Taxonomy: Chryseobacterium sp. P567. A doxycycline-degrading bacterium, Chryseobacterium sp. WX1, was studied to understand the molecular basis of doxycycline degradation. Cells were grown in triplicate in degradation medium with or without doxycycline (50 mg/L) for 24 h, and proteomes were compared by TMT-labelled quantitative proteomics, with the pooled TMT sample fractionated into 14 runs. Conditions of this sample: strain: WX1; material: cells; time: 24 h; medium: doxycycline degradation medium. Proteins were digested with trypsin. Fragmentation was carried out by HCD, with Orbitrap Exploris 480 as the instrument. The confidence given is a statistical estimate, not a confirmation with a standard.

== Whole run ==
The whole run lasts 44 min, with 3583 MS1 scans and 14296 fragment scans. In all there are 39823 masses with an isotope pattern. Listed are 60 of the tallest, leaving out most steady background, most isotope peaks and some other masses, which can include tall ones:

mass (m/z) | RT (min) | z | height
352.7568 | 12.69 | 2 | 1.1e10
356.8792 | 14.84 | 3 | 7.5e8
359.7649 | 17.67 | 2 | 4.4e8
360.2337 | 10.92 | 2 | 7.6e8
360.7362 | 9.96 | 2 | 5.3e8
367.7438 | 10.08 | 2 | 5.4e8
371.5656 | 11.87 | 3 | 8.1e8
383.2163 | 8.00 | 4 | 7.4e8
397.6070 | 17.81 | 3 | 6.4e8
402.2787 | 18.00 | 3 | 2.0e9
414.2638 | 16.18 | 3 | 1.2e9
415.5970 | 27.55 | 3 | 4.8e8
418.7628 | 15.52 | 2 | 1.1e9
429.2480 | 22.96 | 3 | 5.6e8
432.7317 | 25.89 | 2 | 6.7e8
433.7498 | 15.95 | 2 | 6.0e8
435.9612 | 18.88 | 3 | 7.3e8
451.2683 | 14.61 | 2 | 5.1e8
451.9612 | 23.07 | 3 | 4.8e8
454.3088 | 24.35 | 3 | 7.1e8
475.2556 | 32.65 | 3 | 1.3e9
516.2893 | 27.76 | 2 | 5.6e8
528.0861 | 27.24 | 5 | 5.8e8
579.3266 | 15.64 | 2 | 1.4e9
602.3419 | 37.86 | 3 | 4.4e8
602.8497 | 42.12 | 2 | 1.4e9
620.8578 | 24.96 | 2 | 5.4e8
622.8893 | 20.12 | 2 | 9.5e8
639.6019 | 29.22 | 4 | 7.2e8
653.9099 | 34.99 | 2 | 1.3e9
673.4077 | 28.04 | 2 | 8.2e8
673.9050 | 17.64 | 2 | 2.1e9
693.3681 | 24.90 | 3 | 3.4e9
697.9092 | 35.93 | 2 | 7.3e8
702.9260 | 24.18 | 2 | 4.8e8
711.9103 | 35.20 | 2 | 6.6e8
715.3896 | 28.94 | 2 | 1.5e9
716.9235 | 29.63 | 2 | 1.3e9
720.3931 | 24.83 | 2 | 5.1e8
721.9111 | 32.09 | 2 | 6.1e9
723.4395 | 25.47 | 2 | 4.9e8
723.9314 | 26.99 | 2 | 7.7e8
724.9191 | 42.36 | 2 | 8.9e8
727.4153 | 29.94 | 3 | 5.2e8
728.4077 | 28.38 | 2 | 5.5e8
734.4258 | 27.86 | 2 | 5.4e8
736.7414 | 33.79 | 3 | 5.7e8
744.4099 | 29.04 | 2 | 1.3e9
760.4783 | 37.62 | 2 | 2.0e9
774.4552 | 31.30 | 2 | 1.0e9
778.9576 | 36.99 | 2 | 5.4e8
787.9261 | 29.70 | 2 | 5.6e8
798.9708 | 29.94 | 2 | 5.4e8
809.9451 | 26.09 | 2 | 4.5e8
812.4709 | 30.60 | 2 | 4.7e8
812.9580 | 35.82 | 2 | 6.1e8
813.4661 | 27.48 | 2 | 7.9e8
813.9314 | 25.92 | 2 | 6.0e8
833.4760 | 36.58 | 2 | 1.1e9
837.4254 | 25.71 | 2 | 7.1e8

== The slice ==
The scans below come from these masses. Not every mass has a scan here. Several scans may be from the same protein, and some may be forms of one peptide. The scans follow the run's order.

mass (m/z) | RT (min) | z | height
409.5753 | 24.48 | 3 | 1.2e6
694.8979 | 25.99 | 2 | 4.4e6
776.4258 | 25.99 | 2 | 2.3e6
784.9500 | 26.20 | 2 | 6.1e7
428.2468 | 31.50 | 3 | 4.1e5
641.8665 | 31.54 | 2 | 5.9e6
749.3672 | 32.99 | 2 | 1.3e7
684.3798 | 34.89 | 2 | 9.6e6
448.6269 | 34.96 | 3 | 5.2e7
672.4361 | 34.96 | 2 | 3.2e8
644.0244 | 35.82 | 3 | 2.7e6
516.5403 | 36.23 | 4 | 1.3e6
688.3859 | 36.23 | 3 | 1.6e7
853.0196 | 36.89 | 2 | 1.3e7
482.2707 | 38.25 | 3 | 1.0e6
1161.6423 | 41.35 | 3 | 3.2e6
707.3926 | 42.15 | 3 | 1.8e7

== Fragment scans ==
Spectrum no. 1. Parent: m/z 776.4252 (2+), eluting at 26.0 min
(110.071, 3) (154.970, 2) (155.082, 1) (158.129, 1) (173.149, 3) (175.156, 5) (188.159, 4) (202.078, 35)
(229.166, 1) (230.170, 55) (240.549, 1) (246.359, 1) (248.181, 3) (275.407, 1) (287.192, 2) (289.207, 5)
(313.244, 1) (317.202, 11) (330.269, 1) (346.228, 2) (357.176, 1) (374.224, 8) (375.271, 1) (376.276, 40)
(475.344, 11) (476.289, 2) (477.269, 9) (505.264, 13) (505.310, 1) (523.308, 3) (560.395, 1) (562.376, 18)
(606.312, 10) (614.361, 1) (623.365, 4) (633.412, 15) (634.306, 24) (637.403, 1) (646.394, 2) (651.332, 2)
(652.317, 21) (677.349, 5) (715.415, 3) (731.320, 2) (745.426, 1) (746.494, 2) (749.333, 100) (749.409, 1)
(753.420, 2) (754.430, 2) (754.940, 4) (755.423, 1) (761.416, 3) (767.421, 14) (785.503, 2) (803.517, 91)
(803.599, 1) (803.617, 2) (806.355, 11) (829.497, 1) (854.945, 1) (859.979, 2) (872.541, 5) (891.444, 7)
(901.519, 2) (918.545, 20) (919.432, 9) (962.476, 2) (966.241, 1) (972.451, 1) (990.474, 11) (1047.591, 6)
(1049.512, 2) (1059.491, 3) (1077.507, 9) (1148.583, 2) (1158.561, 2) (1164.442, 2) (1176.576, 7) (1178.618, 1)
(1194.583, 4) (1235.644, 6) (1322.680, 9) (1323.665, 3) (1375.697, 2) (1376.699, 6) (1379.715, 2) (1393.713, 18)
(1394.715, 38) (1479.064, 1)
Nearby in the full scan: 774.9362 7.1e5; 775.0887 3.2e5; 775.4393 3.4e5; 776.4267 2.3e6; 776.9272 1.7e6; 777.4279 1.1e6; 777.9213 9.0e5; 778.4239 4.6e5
Candidate: [TMT6plex]-SGMEN[Deamidated]GIASVK[TMT6plex] (99%)
Annotation: 376.276 (y1 +K[TMT6plex]), 475.344 (y2 +V), 562.376 (y3 +S), 633.412 (y4 +A), 746.494 (y5 +I), 803.517 (y6 +G), 918.545 (y7 +N[Deamidated]), 1047.591 (y8 +E), 1178.618 (y9 +M), 1235.644 (y10 +G), 317.202 (b1 +[TMT6plex]-S), 374.224 (b2 +G), 505.264 (b3 +M), 634.306 (b4 +E), 749.333 (b5 +N[Deamidated]), 806.355 (b6 +G), 919.432 (b7 +I), 990.474 (b8 +A), 1077.507 (b9 +S), 1176.576 (b10 +V), 785.503 (y6-H2O), 901.519 (y7-NH3), 731.320 (b5-H2O), 1059.491 (b9-H2O), 1158.561 (b10-H2O), 289.207 (a1), 346.228 (a2), 477.269 (a3), 606.312 (a4), 891.444 (a7), 962.476 (a8), 1049.512 (a9), 1148.583 (a10), 767.421 (p-H2O^2), 357.176 (internal-N[Deamidated]GIA), 230.170 (tag ion)

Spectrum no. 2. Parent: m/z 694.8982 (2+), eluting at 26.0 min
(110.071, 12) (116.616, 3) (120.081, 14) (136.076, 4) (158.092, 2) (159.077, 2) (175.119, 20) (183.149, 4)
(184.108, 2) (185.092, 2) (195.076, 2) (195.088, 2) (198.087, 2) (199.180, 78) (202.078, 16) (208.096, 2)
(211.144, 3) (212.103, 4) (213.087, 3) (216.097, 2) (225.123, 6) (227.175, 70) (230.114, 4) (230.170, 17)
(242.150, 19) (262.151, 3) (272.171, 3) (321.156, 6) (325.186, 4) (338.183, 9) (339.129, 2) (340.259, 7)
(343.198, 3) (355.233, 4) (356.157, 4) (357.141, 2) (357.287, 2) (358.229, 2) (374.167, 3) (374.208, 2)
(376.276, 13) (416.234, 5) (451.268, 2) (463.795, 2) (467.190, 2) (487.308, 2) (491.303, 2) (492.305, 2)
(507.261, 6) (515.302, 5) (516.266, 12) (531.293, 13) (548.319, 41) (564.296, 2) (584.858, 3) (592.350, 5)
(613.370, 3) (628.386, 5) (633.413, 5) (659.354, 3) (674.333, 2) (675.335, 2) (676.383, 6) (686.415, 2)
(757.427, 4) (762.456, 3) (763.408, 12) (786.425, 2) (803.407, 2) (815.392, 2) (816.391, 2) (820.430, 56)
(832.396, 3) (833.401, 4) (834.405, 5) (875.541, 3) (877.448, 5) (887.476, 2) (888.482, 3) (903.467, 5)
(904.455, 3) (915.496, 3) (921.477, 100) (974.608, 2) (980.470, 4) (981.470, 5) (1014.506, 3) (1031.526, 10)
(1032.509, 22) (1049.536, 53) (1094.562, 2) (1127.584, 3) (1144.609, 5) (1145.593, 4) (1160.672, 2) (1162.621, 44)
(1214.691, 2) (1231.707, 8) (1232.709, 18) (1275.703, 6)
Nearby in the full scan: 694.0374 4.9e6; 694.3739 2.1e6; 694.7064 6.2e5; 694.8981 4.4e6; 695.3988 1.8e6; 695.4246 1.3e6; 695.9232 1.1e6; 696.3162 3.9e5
Candidate: ILLQTGSQPIYR (99%)
Annotation: 175.119 (y1 +R), 338.183 (y2 +Y), 451.268 (y3 +I), 548.319 (y4 +P), 676.383 (y5 +Q), 763.408 (y6 +S), 820.430 (y7 +G), 921.477 (y8 +T), 1049.536 (y9 +Q), 1162.621 (y10 +L), 1275.703 (y11 +L), 227.175 (b2 +IL), 340.259 (b3 +L), 158.092 (y1-NH3), 321.156 (y2-NH3), 531.293 (y4-NH3), 659.354 (y5-NH3), 803.407 (y7-NH3), 903.467 (y8-H2O), 904.455 (y8-NH3), 1031.526 (y9-H2O), 1032.509 (y9-NH3), 516.266 (y9-H2O^2), 1144.609 (y10-H2O), 1145.593 (y10-NH3), 199.180 (a2), 159.077 (internal-TG), 183.149 (internal-PI-CO), 198.087 (internal-SQ-H2O), 211.144 (internal-PI), 212.103 (internal-QT-H2O), 216.097 (internal-SQ), 230.114 (internal-QT), 242.150 (internal-LQ), 325.186 (internal-LQT-H2O), 343.198 (internal-LQT), 355.233 (internal-LLQ), 374.167 (internal-QTGS), 374.208 (internal-PIY), 136.076 (imm. Y)

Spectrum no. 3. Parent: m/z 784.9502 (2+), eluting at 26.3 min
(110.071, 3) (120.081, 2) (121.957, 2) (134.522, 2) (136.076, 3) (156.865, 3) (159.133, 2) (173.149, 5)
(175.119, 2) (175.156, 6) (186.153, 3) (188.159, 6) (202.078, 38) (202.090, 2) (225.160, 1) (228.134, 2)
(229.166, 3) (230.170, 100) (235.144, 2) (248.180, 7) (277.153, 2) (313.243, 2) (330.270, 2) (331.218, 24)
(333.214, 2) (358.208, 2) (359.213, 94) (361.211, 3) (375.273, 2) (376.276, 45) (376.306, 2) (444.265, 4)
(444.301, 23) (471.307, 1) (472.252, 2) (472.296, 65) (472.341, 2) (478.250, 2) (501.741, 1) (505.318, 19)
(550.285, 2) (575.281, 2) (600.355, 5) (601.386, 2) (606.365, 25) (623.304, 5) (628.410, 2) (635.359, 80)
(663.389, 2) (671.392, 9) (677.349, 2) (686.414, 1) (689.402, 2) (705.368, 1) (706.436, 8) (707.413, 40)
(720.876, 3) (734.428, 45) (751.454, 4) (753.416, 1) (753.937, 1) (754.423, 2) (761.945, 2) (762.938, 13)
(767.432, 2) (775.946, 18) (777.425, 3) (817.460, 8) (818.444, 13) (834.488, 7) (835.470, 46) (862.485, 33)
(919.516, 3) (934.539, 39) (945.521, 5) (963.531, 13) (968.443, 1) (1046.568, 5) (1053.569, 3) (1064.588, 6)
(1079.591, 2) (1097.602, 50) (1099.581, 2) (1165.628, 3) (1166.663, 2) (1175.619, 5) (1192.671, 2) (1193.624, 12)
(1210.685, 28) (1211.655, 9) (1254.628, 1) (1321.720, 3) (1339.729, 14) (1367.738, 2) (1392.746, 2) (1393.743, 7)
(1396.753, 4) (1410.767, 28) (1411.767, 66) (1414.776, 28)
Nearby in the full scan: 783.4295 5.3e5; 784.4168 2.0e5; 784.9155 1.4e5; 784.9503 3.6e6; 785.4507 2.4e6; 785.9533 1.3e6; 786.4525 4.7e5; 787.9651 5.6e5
Candidate: [TMT6plex]-EIYVQTTEK[TMT6plex] (99%)
Annotation: 376.276 (y1 +K[TMT6plex]), 505.318 (y2 +E), 606.365 (y3 +T), 707.413 (y4 +T), 835.470 (y5 +Q), 934.539 (y6 +V), 1097.602 (y7 +Y), 1210.685 (y8 +I), 359.213 (b1 +[TMT6plex]-E), 472.296 (b2 +I), 635.359 (b3 +Y), 734.428 (b4 +V), 862.485 (b5 +Q), 963.531 (b6 +T), 1064.588 (b7 +T), 1193.624 (b8 +E), 689.402 (y4-H2O), 817.460 (y5-H2O), 818.444 (y5-NH3), 1079.591 (y7-H2O), 1192.671 (y8-H2O), 945.521 (b6-H2O), 1046.568 (b7-H2O), 1175.619 (b8-H2O), 331.218 (a1), 444.301 (a2), 706.436 (a4), 834.488 (a5), 1165.628 (a8), 775.946 (p-H2O^2), 228.134 (internal-VQ), 277.153 (internal-IY), 136.076 (imm. Y), 230.170 (tag ion)

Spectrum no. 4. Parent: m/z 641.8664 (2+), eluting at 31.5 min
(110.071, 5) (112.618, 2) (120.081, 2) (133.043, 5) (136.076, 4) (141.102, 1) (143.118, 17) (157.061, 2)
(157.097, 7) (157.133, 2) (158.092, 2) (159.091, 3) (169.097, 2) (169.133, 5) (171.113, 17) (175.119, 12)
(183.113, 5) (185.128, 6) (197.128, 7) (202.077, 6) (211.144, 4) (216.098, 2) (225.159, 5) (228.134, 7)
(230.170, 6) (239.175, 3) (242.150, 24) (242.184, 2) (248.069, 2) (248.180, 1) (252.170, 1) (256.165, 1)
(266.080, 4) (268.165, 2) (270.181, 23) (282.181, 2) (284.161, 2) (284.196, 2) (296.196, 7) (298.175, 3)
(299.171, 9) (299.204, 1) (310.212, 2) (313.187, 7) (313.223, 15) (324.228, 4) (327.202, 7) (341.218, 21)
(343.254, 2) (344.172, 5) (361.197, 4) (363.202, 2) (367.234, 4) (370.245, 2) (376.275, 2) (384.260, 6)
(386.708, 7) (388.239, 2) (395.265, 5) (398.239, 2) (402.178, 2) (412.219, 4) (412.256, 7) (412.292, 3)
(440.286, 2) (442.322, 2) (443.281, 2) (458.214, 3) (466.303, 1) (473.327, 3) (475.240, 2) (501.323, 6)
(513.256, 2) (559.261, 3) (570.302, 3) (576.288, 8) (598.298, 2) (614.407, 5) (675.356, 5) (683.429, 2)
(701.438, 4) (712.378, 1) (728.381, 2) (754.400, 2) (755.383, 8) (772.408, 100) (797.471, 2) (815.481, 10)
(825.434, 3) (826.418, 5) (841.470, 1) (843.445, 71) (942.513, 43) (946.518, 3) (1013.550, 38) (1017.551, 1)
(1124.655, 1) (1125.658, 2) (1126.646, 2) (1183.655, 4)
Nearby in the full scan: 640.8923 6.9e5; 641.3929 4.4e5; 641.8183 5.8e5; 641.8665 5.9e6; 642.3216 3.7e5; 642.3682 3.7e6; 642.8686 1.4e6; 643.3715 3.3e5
Candidate: VGIAVAPVTNWR (99%)
Annotation: 175.119 (y1 +R), 361.197 (y2 +W), 475.240 (y3 +N), 576.288 (y4 +T), 675.356 (y5 +V), 772.408 (y6 +P), 386.708 (y6^2), 843.445 (y7 +A), 942.513 (y8 +V), 1013.550 (y9 +A), 1183.655 (y11 +GI), 157.097 (b2 +VG), 270.181 (b3 +I), 341.218 (b4 +A), 440.286 (b5 +V), 158.092 (y1-NH3), 344.172 (y2-NH3), 458.214 (y3-NH3), 559.261 (y4-NH3), 754.400 (y6-H2O), 755.383 (y6-NH3), 825.434 (y7-H2O), 826.418 (y7-NH3), 252.170 (b3-H2O), 242.184 (a3), 313.223 (a4), 412.292 (a5), 141.102 (internal-AP-CO), 143.118 (internal-GI-CO), 157.133 (internal-IA-CO), 169.097 (internal-AP), 169.133 (internal-PV-CO), 171.113 (internal-GI), 185.128 (internal-IA), 197.128 (internal-PV), 216.098 (internal-TN), 242.150 (internal-GIA), 268.165 (internal-VAP), 284.196 (internal-IAV), 298.175 (internal-PVT), 367.234 (internal-VAPV), 402.178 (internal-TNW), 412.219 (internal-PVTN), 598.298 (internal-PVTNW), 159.091 (imm. W)

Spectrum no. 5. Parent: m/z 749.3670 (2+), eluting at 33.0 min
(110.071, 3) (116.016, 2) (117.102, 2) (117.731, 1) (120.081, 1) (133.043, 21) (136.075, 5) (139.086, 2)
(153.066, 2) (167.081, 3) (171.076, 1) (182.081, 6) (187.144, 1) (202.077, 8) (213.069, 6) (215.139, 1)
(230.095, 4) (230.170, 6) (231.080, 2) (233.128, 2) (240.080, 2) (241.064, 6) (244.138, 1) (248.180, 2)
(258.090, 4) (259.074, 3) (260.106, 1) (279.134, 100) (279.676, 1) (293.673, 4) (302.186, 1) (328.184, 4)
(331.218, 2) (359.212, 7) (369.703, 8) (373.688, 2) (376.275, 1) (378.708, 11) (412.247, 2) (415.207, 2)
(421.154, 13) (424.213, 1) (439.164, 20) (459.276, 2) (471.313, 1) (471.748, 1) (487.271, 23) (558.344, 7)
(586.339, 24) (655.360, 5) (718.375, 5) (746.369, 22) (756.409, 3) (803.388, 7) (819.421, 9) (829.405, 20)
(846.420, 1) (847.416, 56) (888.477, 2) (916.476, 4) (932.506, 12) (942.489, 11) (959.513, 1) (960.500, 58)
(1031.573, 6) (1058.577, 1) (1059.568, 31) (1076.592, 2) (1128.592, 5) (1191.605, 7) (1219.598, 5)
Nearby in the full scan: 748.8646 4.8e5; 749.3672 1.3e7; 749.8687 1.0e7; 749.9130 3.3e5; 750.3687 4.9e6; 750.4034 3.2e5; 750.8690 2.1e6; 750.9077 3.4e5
Candidate: [TMT6plex]-EQVC[Carbamidomethyl]TLVC[Carbamidomethyl]PY (99%)
Annotation: 182.081 (y1 +Y), 279.134 (y2 +P), 439.164 (y3 +C[Carbamidomethyl]), 359.212 (b1 +[TMT6plex]-E), 487.271 (b2 +Q), 586.339 (b3 +V), 746.369 (b4 +C[Carbamidomethyl]), 847.416 (b5 +T), 960.500 (b6 +L), 1059.568 (b7 +V), 1219.598 (b8 +C[Carbamidomethyl]), 421.154 (y3-H2O), 829.405 (b5-H2O), 942.489 (b6-H2O), 331.218 (a1), 459.276 (a2), 558.344 (a3), 718.375 (a4), 819.421 (a5), 932.506 (a6), 1031.573 (a7), 1191.605 (a8), 187.144 (internal-TL-CO), 215.139 (internal-TL), 230.095 (internal-C[Carbamidomethyl]P-CO), 258.090 (internal-C[Carbamidomethyl]P), 260.106 (internal-VC[Carbamidomethyl]), 133.043 (imm. C(cam)), 136.075 (imm. Y), 230.170 (tag ion)

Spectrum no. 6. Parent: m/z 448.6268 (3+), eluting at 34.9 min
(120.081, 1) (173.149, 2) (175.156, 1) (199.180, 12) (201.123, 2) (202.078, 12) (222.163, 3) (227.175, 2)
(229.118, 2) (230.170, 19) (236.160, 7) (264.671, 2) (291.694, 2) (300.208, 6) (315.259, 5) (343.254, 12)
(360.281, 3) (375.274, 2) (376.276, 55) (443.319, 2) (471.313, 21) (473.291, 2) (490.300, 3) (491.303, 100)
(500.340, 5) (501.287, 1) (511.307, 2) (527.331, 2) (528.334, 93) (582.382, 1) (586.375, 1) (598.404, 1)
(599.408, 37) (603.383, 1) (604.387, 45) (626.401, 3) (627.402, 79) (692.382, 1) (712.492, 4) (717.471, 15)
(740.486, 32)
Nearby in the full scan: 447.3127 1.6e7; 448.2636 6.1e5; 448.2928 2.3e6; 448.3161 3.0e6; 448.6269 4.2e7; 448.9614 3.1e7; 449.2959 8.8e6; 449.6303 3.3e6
Candidate: [TMT6plex]-LQGVLIDK[TMT6plex] (99%)
Annotation: 376.276 (y1 +K[TMT6plex]), 491.303 (y2 +D), 604.387 (y3 +I), 717.471 (y4 +L), 343.254 (b1 +[TMT6plex]-L), 471.313 (b2 +Q), 528.334 (b3 +G), 627.402 (b4 +V), 740.486 (b5 +L), 473.291 (y2-H2O), 586.375 (y3-H2O), 511.307 (b3-NH3), 315.259 (a1), 443.319 (a2), 500.340 (a3), 599.408 (a4), 712.492 (a5), 199.180 (internal-LI-CO), 201.123 (internal-ID-CO), 227.175 (internal-LI), 229.118 (internal-ID), 230.170 (tag ion)

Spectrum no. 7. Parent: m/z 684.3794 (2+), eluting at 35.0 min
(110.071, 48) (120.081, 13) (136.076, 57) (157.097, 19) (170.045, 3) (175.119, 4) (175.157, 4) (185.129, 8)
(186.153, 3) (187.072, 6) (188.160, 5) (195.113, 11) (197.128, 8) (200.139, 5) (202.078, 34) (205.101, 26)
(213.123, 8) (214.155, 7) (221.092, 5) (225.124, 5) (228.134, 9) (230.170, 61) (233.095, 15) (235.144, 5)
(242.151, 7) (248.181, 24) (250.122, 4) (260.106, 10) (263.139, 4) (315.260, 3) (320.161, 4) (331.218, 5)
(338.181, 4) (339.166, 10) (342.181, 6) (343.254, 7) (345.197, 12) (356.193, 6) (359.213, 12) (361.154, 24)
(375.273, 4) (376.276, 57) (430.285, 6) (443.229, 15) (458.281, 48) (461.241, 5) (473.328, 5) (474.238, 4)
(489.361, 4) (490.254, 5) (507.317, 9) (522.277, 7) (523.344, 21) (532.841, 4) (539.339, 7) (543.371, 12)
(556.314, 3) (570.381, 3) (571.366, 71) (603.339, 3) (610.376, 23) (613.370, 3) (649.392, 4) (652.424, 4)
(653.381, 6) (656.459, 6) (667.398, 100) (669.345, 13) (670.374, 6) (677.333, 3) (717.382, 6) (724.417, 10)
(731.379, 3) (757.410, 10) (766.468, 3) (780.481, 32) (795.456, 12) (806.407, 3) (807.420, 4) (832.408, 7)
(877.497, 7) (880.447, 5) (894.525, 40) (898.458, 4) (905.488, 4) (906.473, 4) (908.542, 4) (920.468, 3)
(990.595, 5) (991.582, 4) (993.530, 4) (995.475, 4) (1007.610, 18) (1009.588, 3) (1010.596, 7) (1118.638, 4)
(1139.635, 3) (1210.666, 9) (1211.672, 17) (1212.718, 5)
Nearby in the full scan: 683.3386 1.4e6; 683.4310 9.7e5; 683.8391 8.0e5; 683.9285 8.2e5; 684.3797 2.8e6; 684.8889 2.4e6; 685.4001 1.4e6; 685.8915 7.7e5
Candidate: TMQLNLGSFK[TMT6plex] (99%)
Annotation: 376.276 (y1 +K[TMT6plex]), 523.344 (y2 +F), 610.376 (y3 +S), 667.398 (y4 +G), 780.481 (y5 +L), 894.525 (y6 +N), 1007.610 (y7 +L), 233.095 (b2 +TM), 361.154 (b3 +Q), 474.238 (b4 +L), 649.392 (y4-H2O), 877.497 (y6-NH3), 1118.638 (y8-NH3), 205.101 (a2), 356.193 (internal-QLN), 120.081 (imm. F), 230.170 (tag ion)

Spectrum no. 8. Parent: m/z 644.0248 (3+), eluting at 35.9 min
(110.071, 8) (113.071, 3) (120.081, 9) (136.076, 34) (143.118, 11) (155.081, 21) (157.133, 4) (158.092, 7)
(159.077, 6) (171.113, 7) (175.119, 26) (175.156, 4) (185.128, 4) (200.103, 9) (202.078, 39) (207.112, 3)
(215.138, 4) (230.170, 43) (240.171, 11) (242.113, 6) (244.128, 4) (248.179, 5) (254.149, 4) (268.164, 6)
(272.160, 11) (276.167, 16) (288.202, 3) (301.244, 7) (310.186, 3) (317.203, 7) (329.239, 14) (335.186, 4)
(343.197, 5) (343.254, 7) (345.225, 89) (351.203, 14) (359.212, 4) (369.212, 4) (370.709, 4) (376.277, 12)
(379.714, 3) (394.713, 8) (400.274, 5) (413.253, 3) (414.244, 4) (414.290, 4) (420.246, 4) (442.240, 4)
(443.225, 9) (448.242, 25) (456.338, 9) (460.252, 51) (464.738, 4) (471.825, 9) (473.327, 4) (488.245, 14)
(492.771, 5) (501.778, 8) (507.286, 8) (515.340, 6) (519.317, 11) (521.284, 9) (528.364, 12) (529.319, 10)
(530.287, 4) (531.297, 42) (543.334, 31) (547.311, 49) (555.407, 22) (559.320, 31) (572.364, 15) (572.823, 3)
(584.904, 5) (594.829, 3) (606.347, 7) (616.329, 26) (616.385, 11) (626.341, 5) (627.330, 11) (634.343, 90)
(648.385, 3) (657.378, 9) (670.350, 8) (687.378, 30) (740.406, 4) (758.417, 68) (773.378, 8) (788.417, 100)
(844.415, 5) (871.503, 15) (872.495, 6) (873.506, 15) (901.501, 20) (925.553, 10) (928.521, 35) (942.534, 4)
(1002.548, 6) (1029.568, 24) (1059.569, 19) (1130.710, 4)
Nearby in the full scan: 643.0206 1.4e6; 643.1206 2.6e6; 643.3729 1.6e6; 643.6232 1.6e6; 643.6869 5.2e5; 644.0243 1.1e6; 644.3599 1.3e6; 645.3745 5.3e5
Candidate: [TMT6plex]-SMVSPGITGLAQVN[Deamidated]GLR (99%)
Annotation: 175.119 (y1 +R), 288.202 (y2 +L), 345.225 (y3 +G), 460.252 (y4 +N[Deamidated]), 559.320 (y5 +V), 687.378 (y6 +Q), 758.417 (y7 +A), 379.714 (y7^2), 871.503 (y8 +L), 928.521 (y9 +G), 1029.568 (y10 +T), 317.203 (b1 +[TMT6plex]-S), 448.242 (b2 +M), 547.311 (b3 +V), 634.343 (b4 +S), 788.417 (b6 +PG), 901.501 (b7 +I), 1002.548 (b8 +T), 1059.569 (b9 +G), 158.092 (y1-NH3), 442.240 (y4-H2O), 443.225 (y4-NH3), 670.350 (y6-NH3), 616.329 (b4-H2O), 420.246 (a2), 519.317 (a3), 606.347 (a4), 873.506 (a7), 143.118 (internal-GI-CO), 155.081 (internal-PG), 157.133 (internal-LA-CO), 159.077 (internal-TG), 171.113 (internal-GI), 185.128 (internal-LA), 200.103 (internal-AQ), 215.138 (internal-IT), 242.113 (internal-SPG), 254.149 (internal-GIT-H2O), 268.164 (internal-PGI), 272.160 (internal-GIT), 343.197 (internal-TGLA), 369.212 (internal-PGIT), 230.170 (tag ion)

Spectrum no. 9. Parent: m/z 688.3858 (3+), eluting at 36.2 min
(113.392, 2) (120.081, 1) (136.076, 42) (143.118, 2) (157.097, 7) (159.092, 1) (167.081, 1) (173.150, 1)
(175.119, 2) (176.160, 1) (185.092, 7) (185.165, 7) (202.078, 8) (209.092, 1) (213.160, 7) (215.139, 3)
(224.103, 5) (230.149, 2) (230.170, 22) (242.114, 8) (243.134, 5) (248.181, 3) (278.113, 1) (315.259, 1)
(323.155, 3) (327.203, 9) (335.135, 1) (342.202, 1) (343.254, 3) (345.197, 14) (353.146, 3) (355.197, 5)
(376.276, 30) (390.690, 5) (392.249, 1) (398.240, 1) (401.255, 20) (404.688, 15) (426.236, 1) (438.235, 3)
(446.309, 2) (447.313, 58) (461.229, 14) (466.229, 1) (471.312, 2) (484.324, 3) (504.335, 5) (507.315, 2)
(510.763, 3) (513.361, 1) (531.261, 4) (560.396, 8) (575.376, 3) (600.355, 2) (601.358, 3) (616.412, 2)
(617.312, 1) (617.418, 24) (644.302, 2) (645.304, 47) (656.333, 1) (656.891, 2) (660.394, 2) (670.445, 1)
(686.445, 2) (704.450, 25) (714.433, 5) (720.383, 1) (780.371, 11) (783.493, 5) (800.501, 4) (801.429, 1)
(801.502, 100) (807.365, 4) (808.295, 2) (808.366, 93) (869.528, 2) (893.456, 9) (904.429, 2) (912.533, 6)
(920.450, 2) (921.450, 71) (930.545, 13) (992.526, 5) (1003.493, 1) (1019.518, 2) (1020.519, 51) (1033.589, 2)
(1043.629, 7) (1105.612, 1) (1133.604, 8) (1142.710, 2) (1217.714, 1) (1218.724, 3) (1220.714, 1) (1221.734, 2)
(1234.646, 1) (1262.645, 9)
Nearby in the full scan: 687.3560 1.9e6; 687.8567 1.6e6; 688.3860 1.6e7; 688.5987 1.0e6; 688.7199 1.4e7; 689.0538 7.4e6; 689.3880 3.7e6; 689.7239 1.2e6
Candidate: [TMT6plex]-N[Deamidated]GENYLVIEPSGIAK[TMT6plex] (99%)
Annotation: 376.276 (y1 +K[TMT6plex]), 447.313 (y2 +A), 560.396 (y3 +I), 617.418 (y4 +G), 704.450 (y5 +S), 801.502 (y6 +P), 401.255 (y6^2), 930.545 (y7 +E), 1043.629 (y8 +I), 345.197 (b1 +[TMT6plex]-N[Deamidated]), 531.261 (b3 +GE), 645.304 (b4 +N), 808.366 (b5 +Y), 921.450 (b6 +L), 1020.519 (b7 +V), 1133.604 (b8 +I), 1262.645 (b9 +E), 686.445 (y5-H2O), 783.493 (y6-H2O), 392.249 (y6-H2O^2), 912.533 (y7-H2O), 904.429 (b6-NH3), 1003.493 (b7-NH3), 617.312 (a4), 780.371 (a5), 893.456 (a6), 992.526 (a7), 1105.612 (a8), 1234.646 (a9), 157.097 (internal-PS-CO), 167.081 (internal-PS-H2O), 185.092 (internal-PS), 185.165 (internal-LV-CO), 213.160 (internal-LV), 215.139 (internal-IE-CO), 224.103 (internal-PSG-H2O), 242.114 (internal-PSG), 243.134 (internal-IE), 278.113 (internal-NY), 342.202 (internal-VIE), 355.197 (internal-PSGI), 426.236 (internal-PSGIA), 136.076 (imm. Y), 230.170 (tag ion)

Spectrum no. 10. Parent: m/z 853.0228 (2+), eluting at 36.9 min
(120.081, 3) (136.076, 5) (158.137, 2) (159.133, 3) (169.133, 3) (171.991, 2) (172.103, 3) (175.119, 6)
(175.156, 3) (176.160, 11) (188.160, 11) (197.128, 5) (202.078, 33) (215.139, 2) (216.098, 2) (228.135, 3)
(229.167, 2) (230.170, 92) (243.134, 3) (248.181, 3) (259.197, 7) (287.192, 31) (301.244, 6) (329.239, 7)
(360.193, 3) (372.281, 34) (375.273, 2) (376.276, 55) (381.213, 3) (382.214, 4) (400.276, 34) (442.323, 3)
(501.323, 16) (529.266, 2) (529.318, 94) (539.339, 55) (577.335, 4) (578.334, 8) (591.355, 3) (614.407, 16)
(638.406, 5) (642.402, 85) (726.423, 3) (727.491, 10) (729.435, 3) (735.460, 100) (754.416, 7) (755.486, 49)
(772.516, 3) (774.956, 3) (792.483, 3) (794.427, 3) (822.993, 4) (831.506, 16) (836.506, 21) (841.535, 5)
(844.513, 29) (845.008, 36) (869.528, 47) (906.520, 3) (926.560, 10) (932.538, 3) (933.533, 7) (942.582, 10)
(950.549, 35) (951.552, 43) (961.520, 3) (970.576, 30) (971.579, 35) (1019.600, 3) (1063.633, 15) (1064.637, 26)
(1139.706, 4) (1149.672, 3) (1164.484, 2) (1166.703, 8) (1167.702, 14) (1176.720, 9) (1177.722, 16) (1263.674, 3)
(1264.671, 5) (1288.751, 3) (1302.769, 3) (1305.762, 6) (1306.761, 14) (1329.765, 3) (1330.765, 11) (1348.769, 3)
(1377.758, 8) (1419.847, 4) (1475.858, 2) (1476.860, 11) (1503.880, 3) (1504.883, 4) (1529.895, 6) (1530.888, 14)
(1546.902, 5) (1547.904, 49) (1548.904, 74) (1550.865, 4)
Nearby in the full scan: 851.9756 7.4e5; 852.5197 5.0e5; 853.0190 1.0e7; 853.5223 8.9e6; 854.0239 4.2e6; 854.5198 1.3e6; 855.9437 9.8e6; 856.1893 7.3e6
Candidate: [TMT6plex]-GIELINTPVYK[TMT6plex] (90%)
Annotation: 376.276 (y1 +K[TMT6plex]), 539.339 (y2 +Y), 638.406 (y3 +V), 735.460 (y4 +P), 836.506 (y5 +T), 950.549 (y6 +N), 1063.633 (y7 +I), 1176.720 (y8 +L), 1305.762 (y9 +E), 287.192 (b1 +[TMT6plex]-G), 400.276 (b2 +I), 529.318 (b3 +E), 642.402 (b4 +L), 755.486 (b5 +I), 869.528 (b6 +N), 970.576 (b7 +T), 1166.703 (b9 +PV), 1329.765 (b10 +Y), 932.538 (y6-H2O), 1149.672 (b9-NH3), 259.197 (a1), 372.281 (a2), 501.323 (a3), 614.407 (a4), 727.491 (a5), 841.535 (a6), 942.582 (a7), 844.513 (p-NH3^2), 169.133 (internal-PV-CO), 197.128 (internal-PV), 215.139 (internal-IE-CO), 216.098 (internal-NT), 228.135 (internal-IN), 243.134 (internal-IE), 360.193 (internal-PVY), 136.076 (imm. Y), 230.170 (tag ion), 845.008 (p-NH3^2 13C), 971.579 (b7 13C)

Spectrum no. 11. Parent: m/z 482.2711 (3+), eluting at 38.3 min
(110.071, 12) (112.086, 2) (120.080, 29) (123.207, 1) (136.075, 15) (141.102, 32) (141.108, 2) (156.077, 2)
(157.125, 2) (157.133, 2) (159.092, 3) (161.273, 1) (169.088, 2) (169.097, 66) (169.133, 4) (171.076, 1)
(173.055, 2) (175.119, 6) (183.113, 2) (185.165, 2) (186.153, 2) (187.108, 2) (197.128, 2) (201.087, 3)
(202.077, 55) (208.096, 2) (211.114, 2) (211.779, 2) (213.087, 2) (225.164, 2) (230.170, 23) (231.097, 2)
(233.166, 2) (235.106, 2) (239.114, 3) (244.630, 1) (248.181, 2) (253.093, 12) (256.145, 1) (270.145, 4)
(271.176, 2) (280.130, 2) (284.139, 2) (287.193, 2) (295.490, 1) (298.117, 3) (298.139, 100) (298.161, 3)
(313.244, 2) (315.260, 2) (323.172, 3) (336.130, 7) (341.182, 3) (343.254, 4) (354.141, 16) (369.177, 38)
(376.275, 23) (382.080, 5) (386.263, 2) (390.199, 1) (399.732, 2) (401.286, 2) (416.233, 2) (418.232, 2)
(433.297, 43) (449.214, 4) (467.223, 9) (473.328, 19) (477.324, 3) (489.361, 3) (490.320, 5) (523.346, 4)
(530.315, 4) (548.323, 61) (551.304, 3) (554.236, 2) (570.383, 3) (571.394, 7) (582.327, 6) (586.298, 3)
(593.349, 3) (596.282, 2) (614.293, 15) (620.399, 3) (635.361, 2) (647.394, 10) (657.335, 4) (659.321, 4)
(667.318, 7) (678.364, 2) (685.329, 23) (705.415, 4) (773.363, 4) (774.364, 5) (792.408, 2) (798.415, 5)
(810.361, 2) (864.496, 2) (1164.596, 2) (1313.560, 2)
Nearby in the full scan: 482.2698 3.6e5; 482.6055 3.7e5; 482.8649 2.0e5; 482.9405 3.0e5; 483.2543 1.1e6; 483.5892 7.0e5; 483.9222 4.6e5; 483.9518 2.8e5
Candidate: DHTLFALVDGK[TMT6plex] (99%)
Annotation: 376.275 (y1 +K[TMT6plex]), 433.297 (y2 +G), 548.323 (y3 +D), 647.394 (y4 +V), 253.093 (b2 +DH), 354.141 (b3 +T), 467.223 (b4 +L), 614.293 (b5 +F), 685.329 (b6 +A), 798.415 (b7 +L), 530.315 (y3-H2O), 336.130 (b3-H2O), 449.214 (b4-H2O), 596.282 (b5-H2O), 667.318 (b6-H2O), 586.298 (a5), 657.335 (a6), 110.071 (imm. H), 120.080 (imm. F), 230.170 (tag ion)

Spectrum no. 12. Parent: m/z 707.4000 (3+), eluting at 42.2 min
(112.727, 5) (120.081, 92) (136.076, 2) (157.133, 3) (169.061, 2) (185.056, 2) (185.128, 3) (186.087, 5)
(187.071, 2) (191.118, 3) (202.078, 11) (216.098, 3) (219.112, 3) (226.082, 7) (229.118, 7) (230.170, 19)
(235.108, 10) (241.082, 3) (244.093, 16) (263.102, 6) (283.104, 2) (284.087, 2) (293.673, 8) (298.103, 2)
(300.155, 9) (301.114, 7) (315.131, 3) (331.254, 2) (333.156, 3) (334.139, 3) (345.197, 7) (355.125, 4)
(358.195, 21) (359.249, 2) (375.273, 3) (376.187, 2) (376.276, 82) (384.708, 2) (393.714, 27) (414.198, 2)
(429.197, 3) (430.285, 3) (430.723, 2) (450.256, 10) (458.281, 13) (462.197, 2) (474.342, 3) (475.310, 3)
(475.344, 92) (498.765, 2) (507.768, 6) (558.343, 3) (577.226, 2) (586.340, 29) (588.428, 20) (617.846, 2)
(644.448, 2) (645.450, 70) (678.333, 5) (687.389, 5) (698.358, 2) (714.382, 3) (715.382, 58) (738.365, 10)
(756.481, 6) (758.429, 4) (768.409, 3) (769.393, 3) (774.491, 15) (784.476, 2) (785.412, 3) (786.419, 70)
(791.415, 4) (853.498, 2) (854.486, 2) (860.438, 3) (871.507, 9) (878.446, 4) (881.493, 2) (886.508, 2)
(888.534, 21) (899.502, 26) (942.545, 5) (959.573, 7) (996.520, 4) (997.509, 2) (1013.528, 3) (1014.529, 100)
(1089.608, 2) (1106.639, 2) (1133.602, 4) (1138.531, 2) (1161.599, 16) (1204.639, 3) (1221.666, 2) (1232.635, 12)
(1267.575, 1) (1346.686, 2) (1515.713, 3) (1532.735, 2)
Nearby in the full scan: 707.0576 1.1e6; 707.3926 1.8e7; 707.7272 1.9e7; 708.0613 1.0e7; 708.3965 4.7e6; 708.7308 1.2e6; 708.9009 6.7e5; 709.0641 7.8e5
Candidate: [TMT6plex]-DLQEALDFANEGLVK[TMT6plex] (90%)
Annotation: 376.276 (y1 +K[TMT6plex]), 475.344 (y2 +V), 588.428 (y3 +L), 645.450 (y4 +G), 774.491 (y5 +E), 888.534 (y6 +N), 959.573 (y7 +A), 1106.639 (y8 +F), 1221.666 (y9 +D), 345.197 (b1 +[TMT6plex]-D), 458.281 (b2 +L), 586.340 (b3 +Q), 715.382 (b4 +E), 786.419 (b5 +A), 899.502 (b6 +L), 1014.529 (b7 +D), 1161.599 (b8 +F), 1232.635 (b9 +A), 1346.686 (b10 +N), 1532.735 (b12 +EG), 359.249 (y1-NH3), 756.481 (y5-H2O), 871.507 (y6-NH3), 942.545 (y7-NH3), 1089.608 (y8-NH3), 1204.639 (y9-NH3), 698.358 (b4-NH3), 768.409 (b5-H2O), 769.393 (b5-NH3), 881.493 (b6-H2O), 996.520 (b7-H2O), 997.509 (b7-NH3), 1515.713 (b12-NH3), 430.285 (a2), 558.343 (a3), 687.389 (a4), 758.429 (a5), 1133.602 (a8), 157.133 (internal-AL-CO), 169.061 (internal-EG-H2O), 185.128 (internal-AL), 186.087 (internal-AN), 187.071 (internal-EG), 191.118 (internal-FA-CO), 216.098 (internal-NE-CO), 219.112 (internal-FA), 226.082 (internal-NE-H2O), 229.118 (internal-LD), 235.108 (internal-DF-CO), 244.093 (internal-NE), 263.102 (internal-DF), 283.104 (internal-NEG-H2O), 300.155 (internal-ALD), 301.114 (internal-NEG), 315.131 (internal-ANE), 333.156 (internal-FAN), 334.139 (internal-DFA), 376.187 (internal-LDF), 414.198 (internal-NEGL), 429.197 (internal-EALD), 462.197 (internal-FANE), 120.081 (imm. F), 230.170 (tag ion)

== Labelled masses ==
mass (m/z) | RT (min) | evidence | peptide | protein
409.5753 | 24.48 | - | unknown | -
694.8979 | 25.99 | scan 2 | ILLQTGSQPIYR | S9 family peptidase (A0A411DPV5)
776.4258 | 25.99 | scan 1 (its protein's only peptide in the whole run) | [TMT6plex]-SGMEN[Deamidated]GIASVK[TMT6plex] | YegP family protein (A0AAJ1R4H5) (rests on one peptide)
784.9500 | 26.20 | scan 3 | [TMT6plex]-EIYVQTTEK[TMT6plex] | S9 family peptidase (A0A411DPV5)
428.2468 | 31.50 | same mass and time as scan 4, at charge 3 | VGIAVAPVTNWR | S9 family peptidase (A0A411DPV5)
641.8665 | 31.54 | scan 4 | VGIAVAPVTNWR | S9 family peptidase (A0A411DPV5)
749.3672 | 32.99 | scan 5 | [TMT6plex]-EQVC[Carbamidomethyl]TLVC[Carbamidomethyl]PY | Cytochrome C oxidase (A0A0N0ZVM9)
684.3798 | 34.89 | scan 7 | TMQLNLGSFK[TMT6plex] | S9 family peptidase (A0A411DPV5)
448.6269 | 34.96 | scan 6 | [TMT6plex]-LQGVLIDK[TMT6plex] | Cytochrome C oxidase (A0A0N0ZVM9)
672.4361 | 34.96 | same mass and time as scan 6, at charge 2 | [TMT6plex]-LQGVLIDK[TMT6plex] | Cytochrome C oxidase (A0A0N0ZVM9)
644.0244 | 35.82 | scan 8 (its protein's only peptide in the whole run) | [TMT6plex]-SMVSPGITGLAQVN[Deamidated]GLR | Exopolysaccharide biosynthesis polyprenyl glycosylphosphotransferase (A0A411DP43) (rests on one peptide)
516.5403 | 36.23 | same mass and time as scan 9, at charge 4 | [TMT6plex]-N[Deamidated]GENYLVIEPSGIAK[TMT6plex] | S9 family peptidase (A0A411DPV5)
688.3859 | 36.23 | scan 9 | [TMT6plex]-N[Deamidated]GENYLVIEPSGIAK[TMT6plex] | S9 family peptidase (A0A411DPV5)
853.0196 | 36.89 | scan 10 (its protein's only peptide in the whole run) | [TMT6plex]-GIELINTPVYK[TMT6plex] | DUF3857 domain-containing protein (A0A411DLT9) (rests on one peptide)
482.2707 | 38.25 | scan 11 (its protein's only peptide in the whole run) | DHTLFALVDGK[TMT6plex] | rpmA (rests on one peptide)
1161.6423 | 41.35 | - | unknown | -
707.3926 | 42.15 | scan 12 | [TMT6plex]-DLQEALDFANEGLVK[TMT6plex] | adhP

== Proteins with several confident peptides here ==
- Scans 2, 3, 4, 7 and 9: 5 peptides of S9 family peptidase (EU348_14890, A0A411DPV5, Chryseobacterium indologenes). These scans cover residues 45-59, 88-99, 248-257, 368-376 and 598-609 of its 709 residues.
- Scans 5 and 6: 2 peptides of Cytochrome C oxidase (AOB46_09595, A0A0N0ZVM9, Chryseobacterium indologenes). These scans cover residues 229-238 and 241-248 of its 484 residues.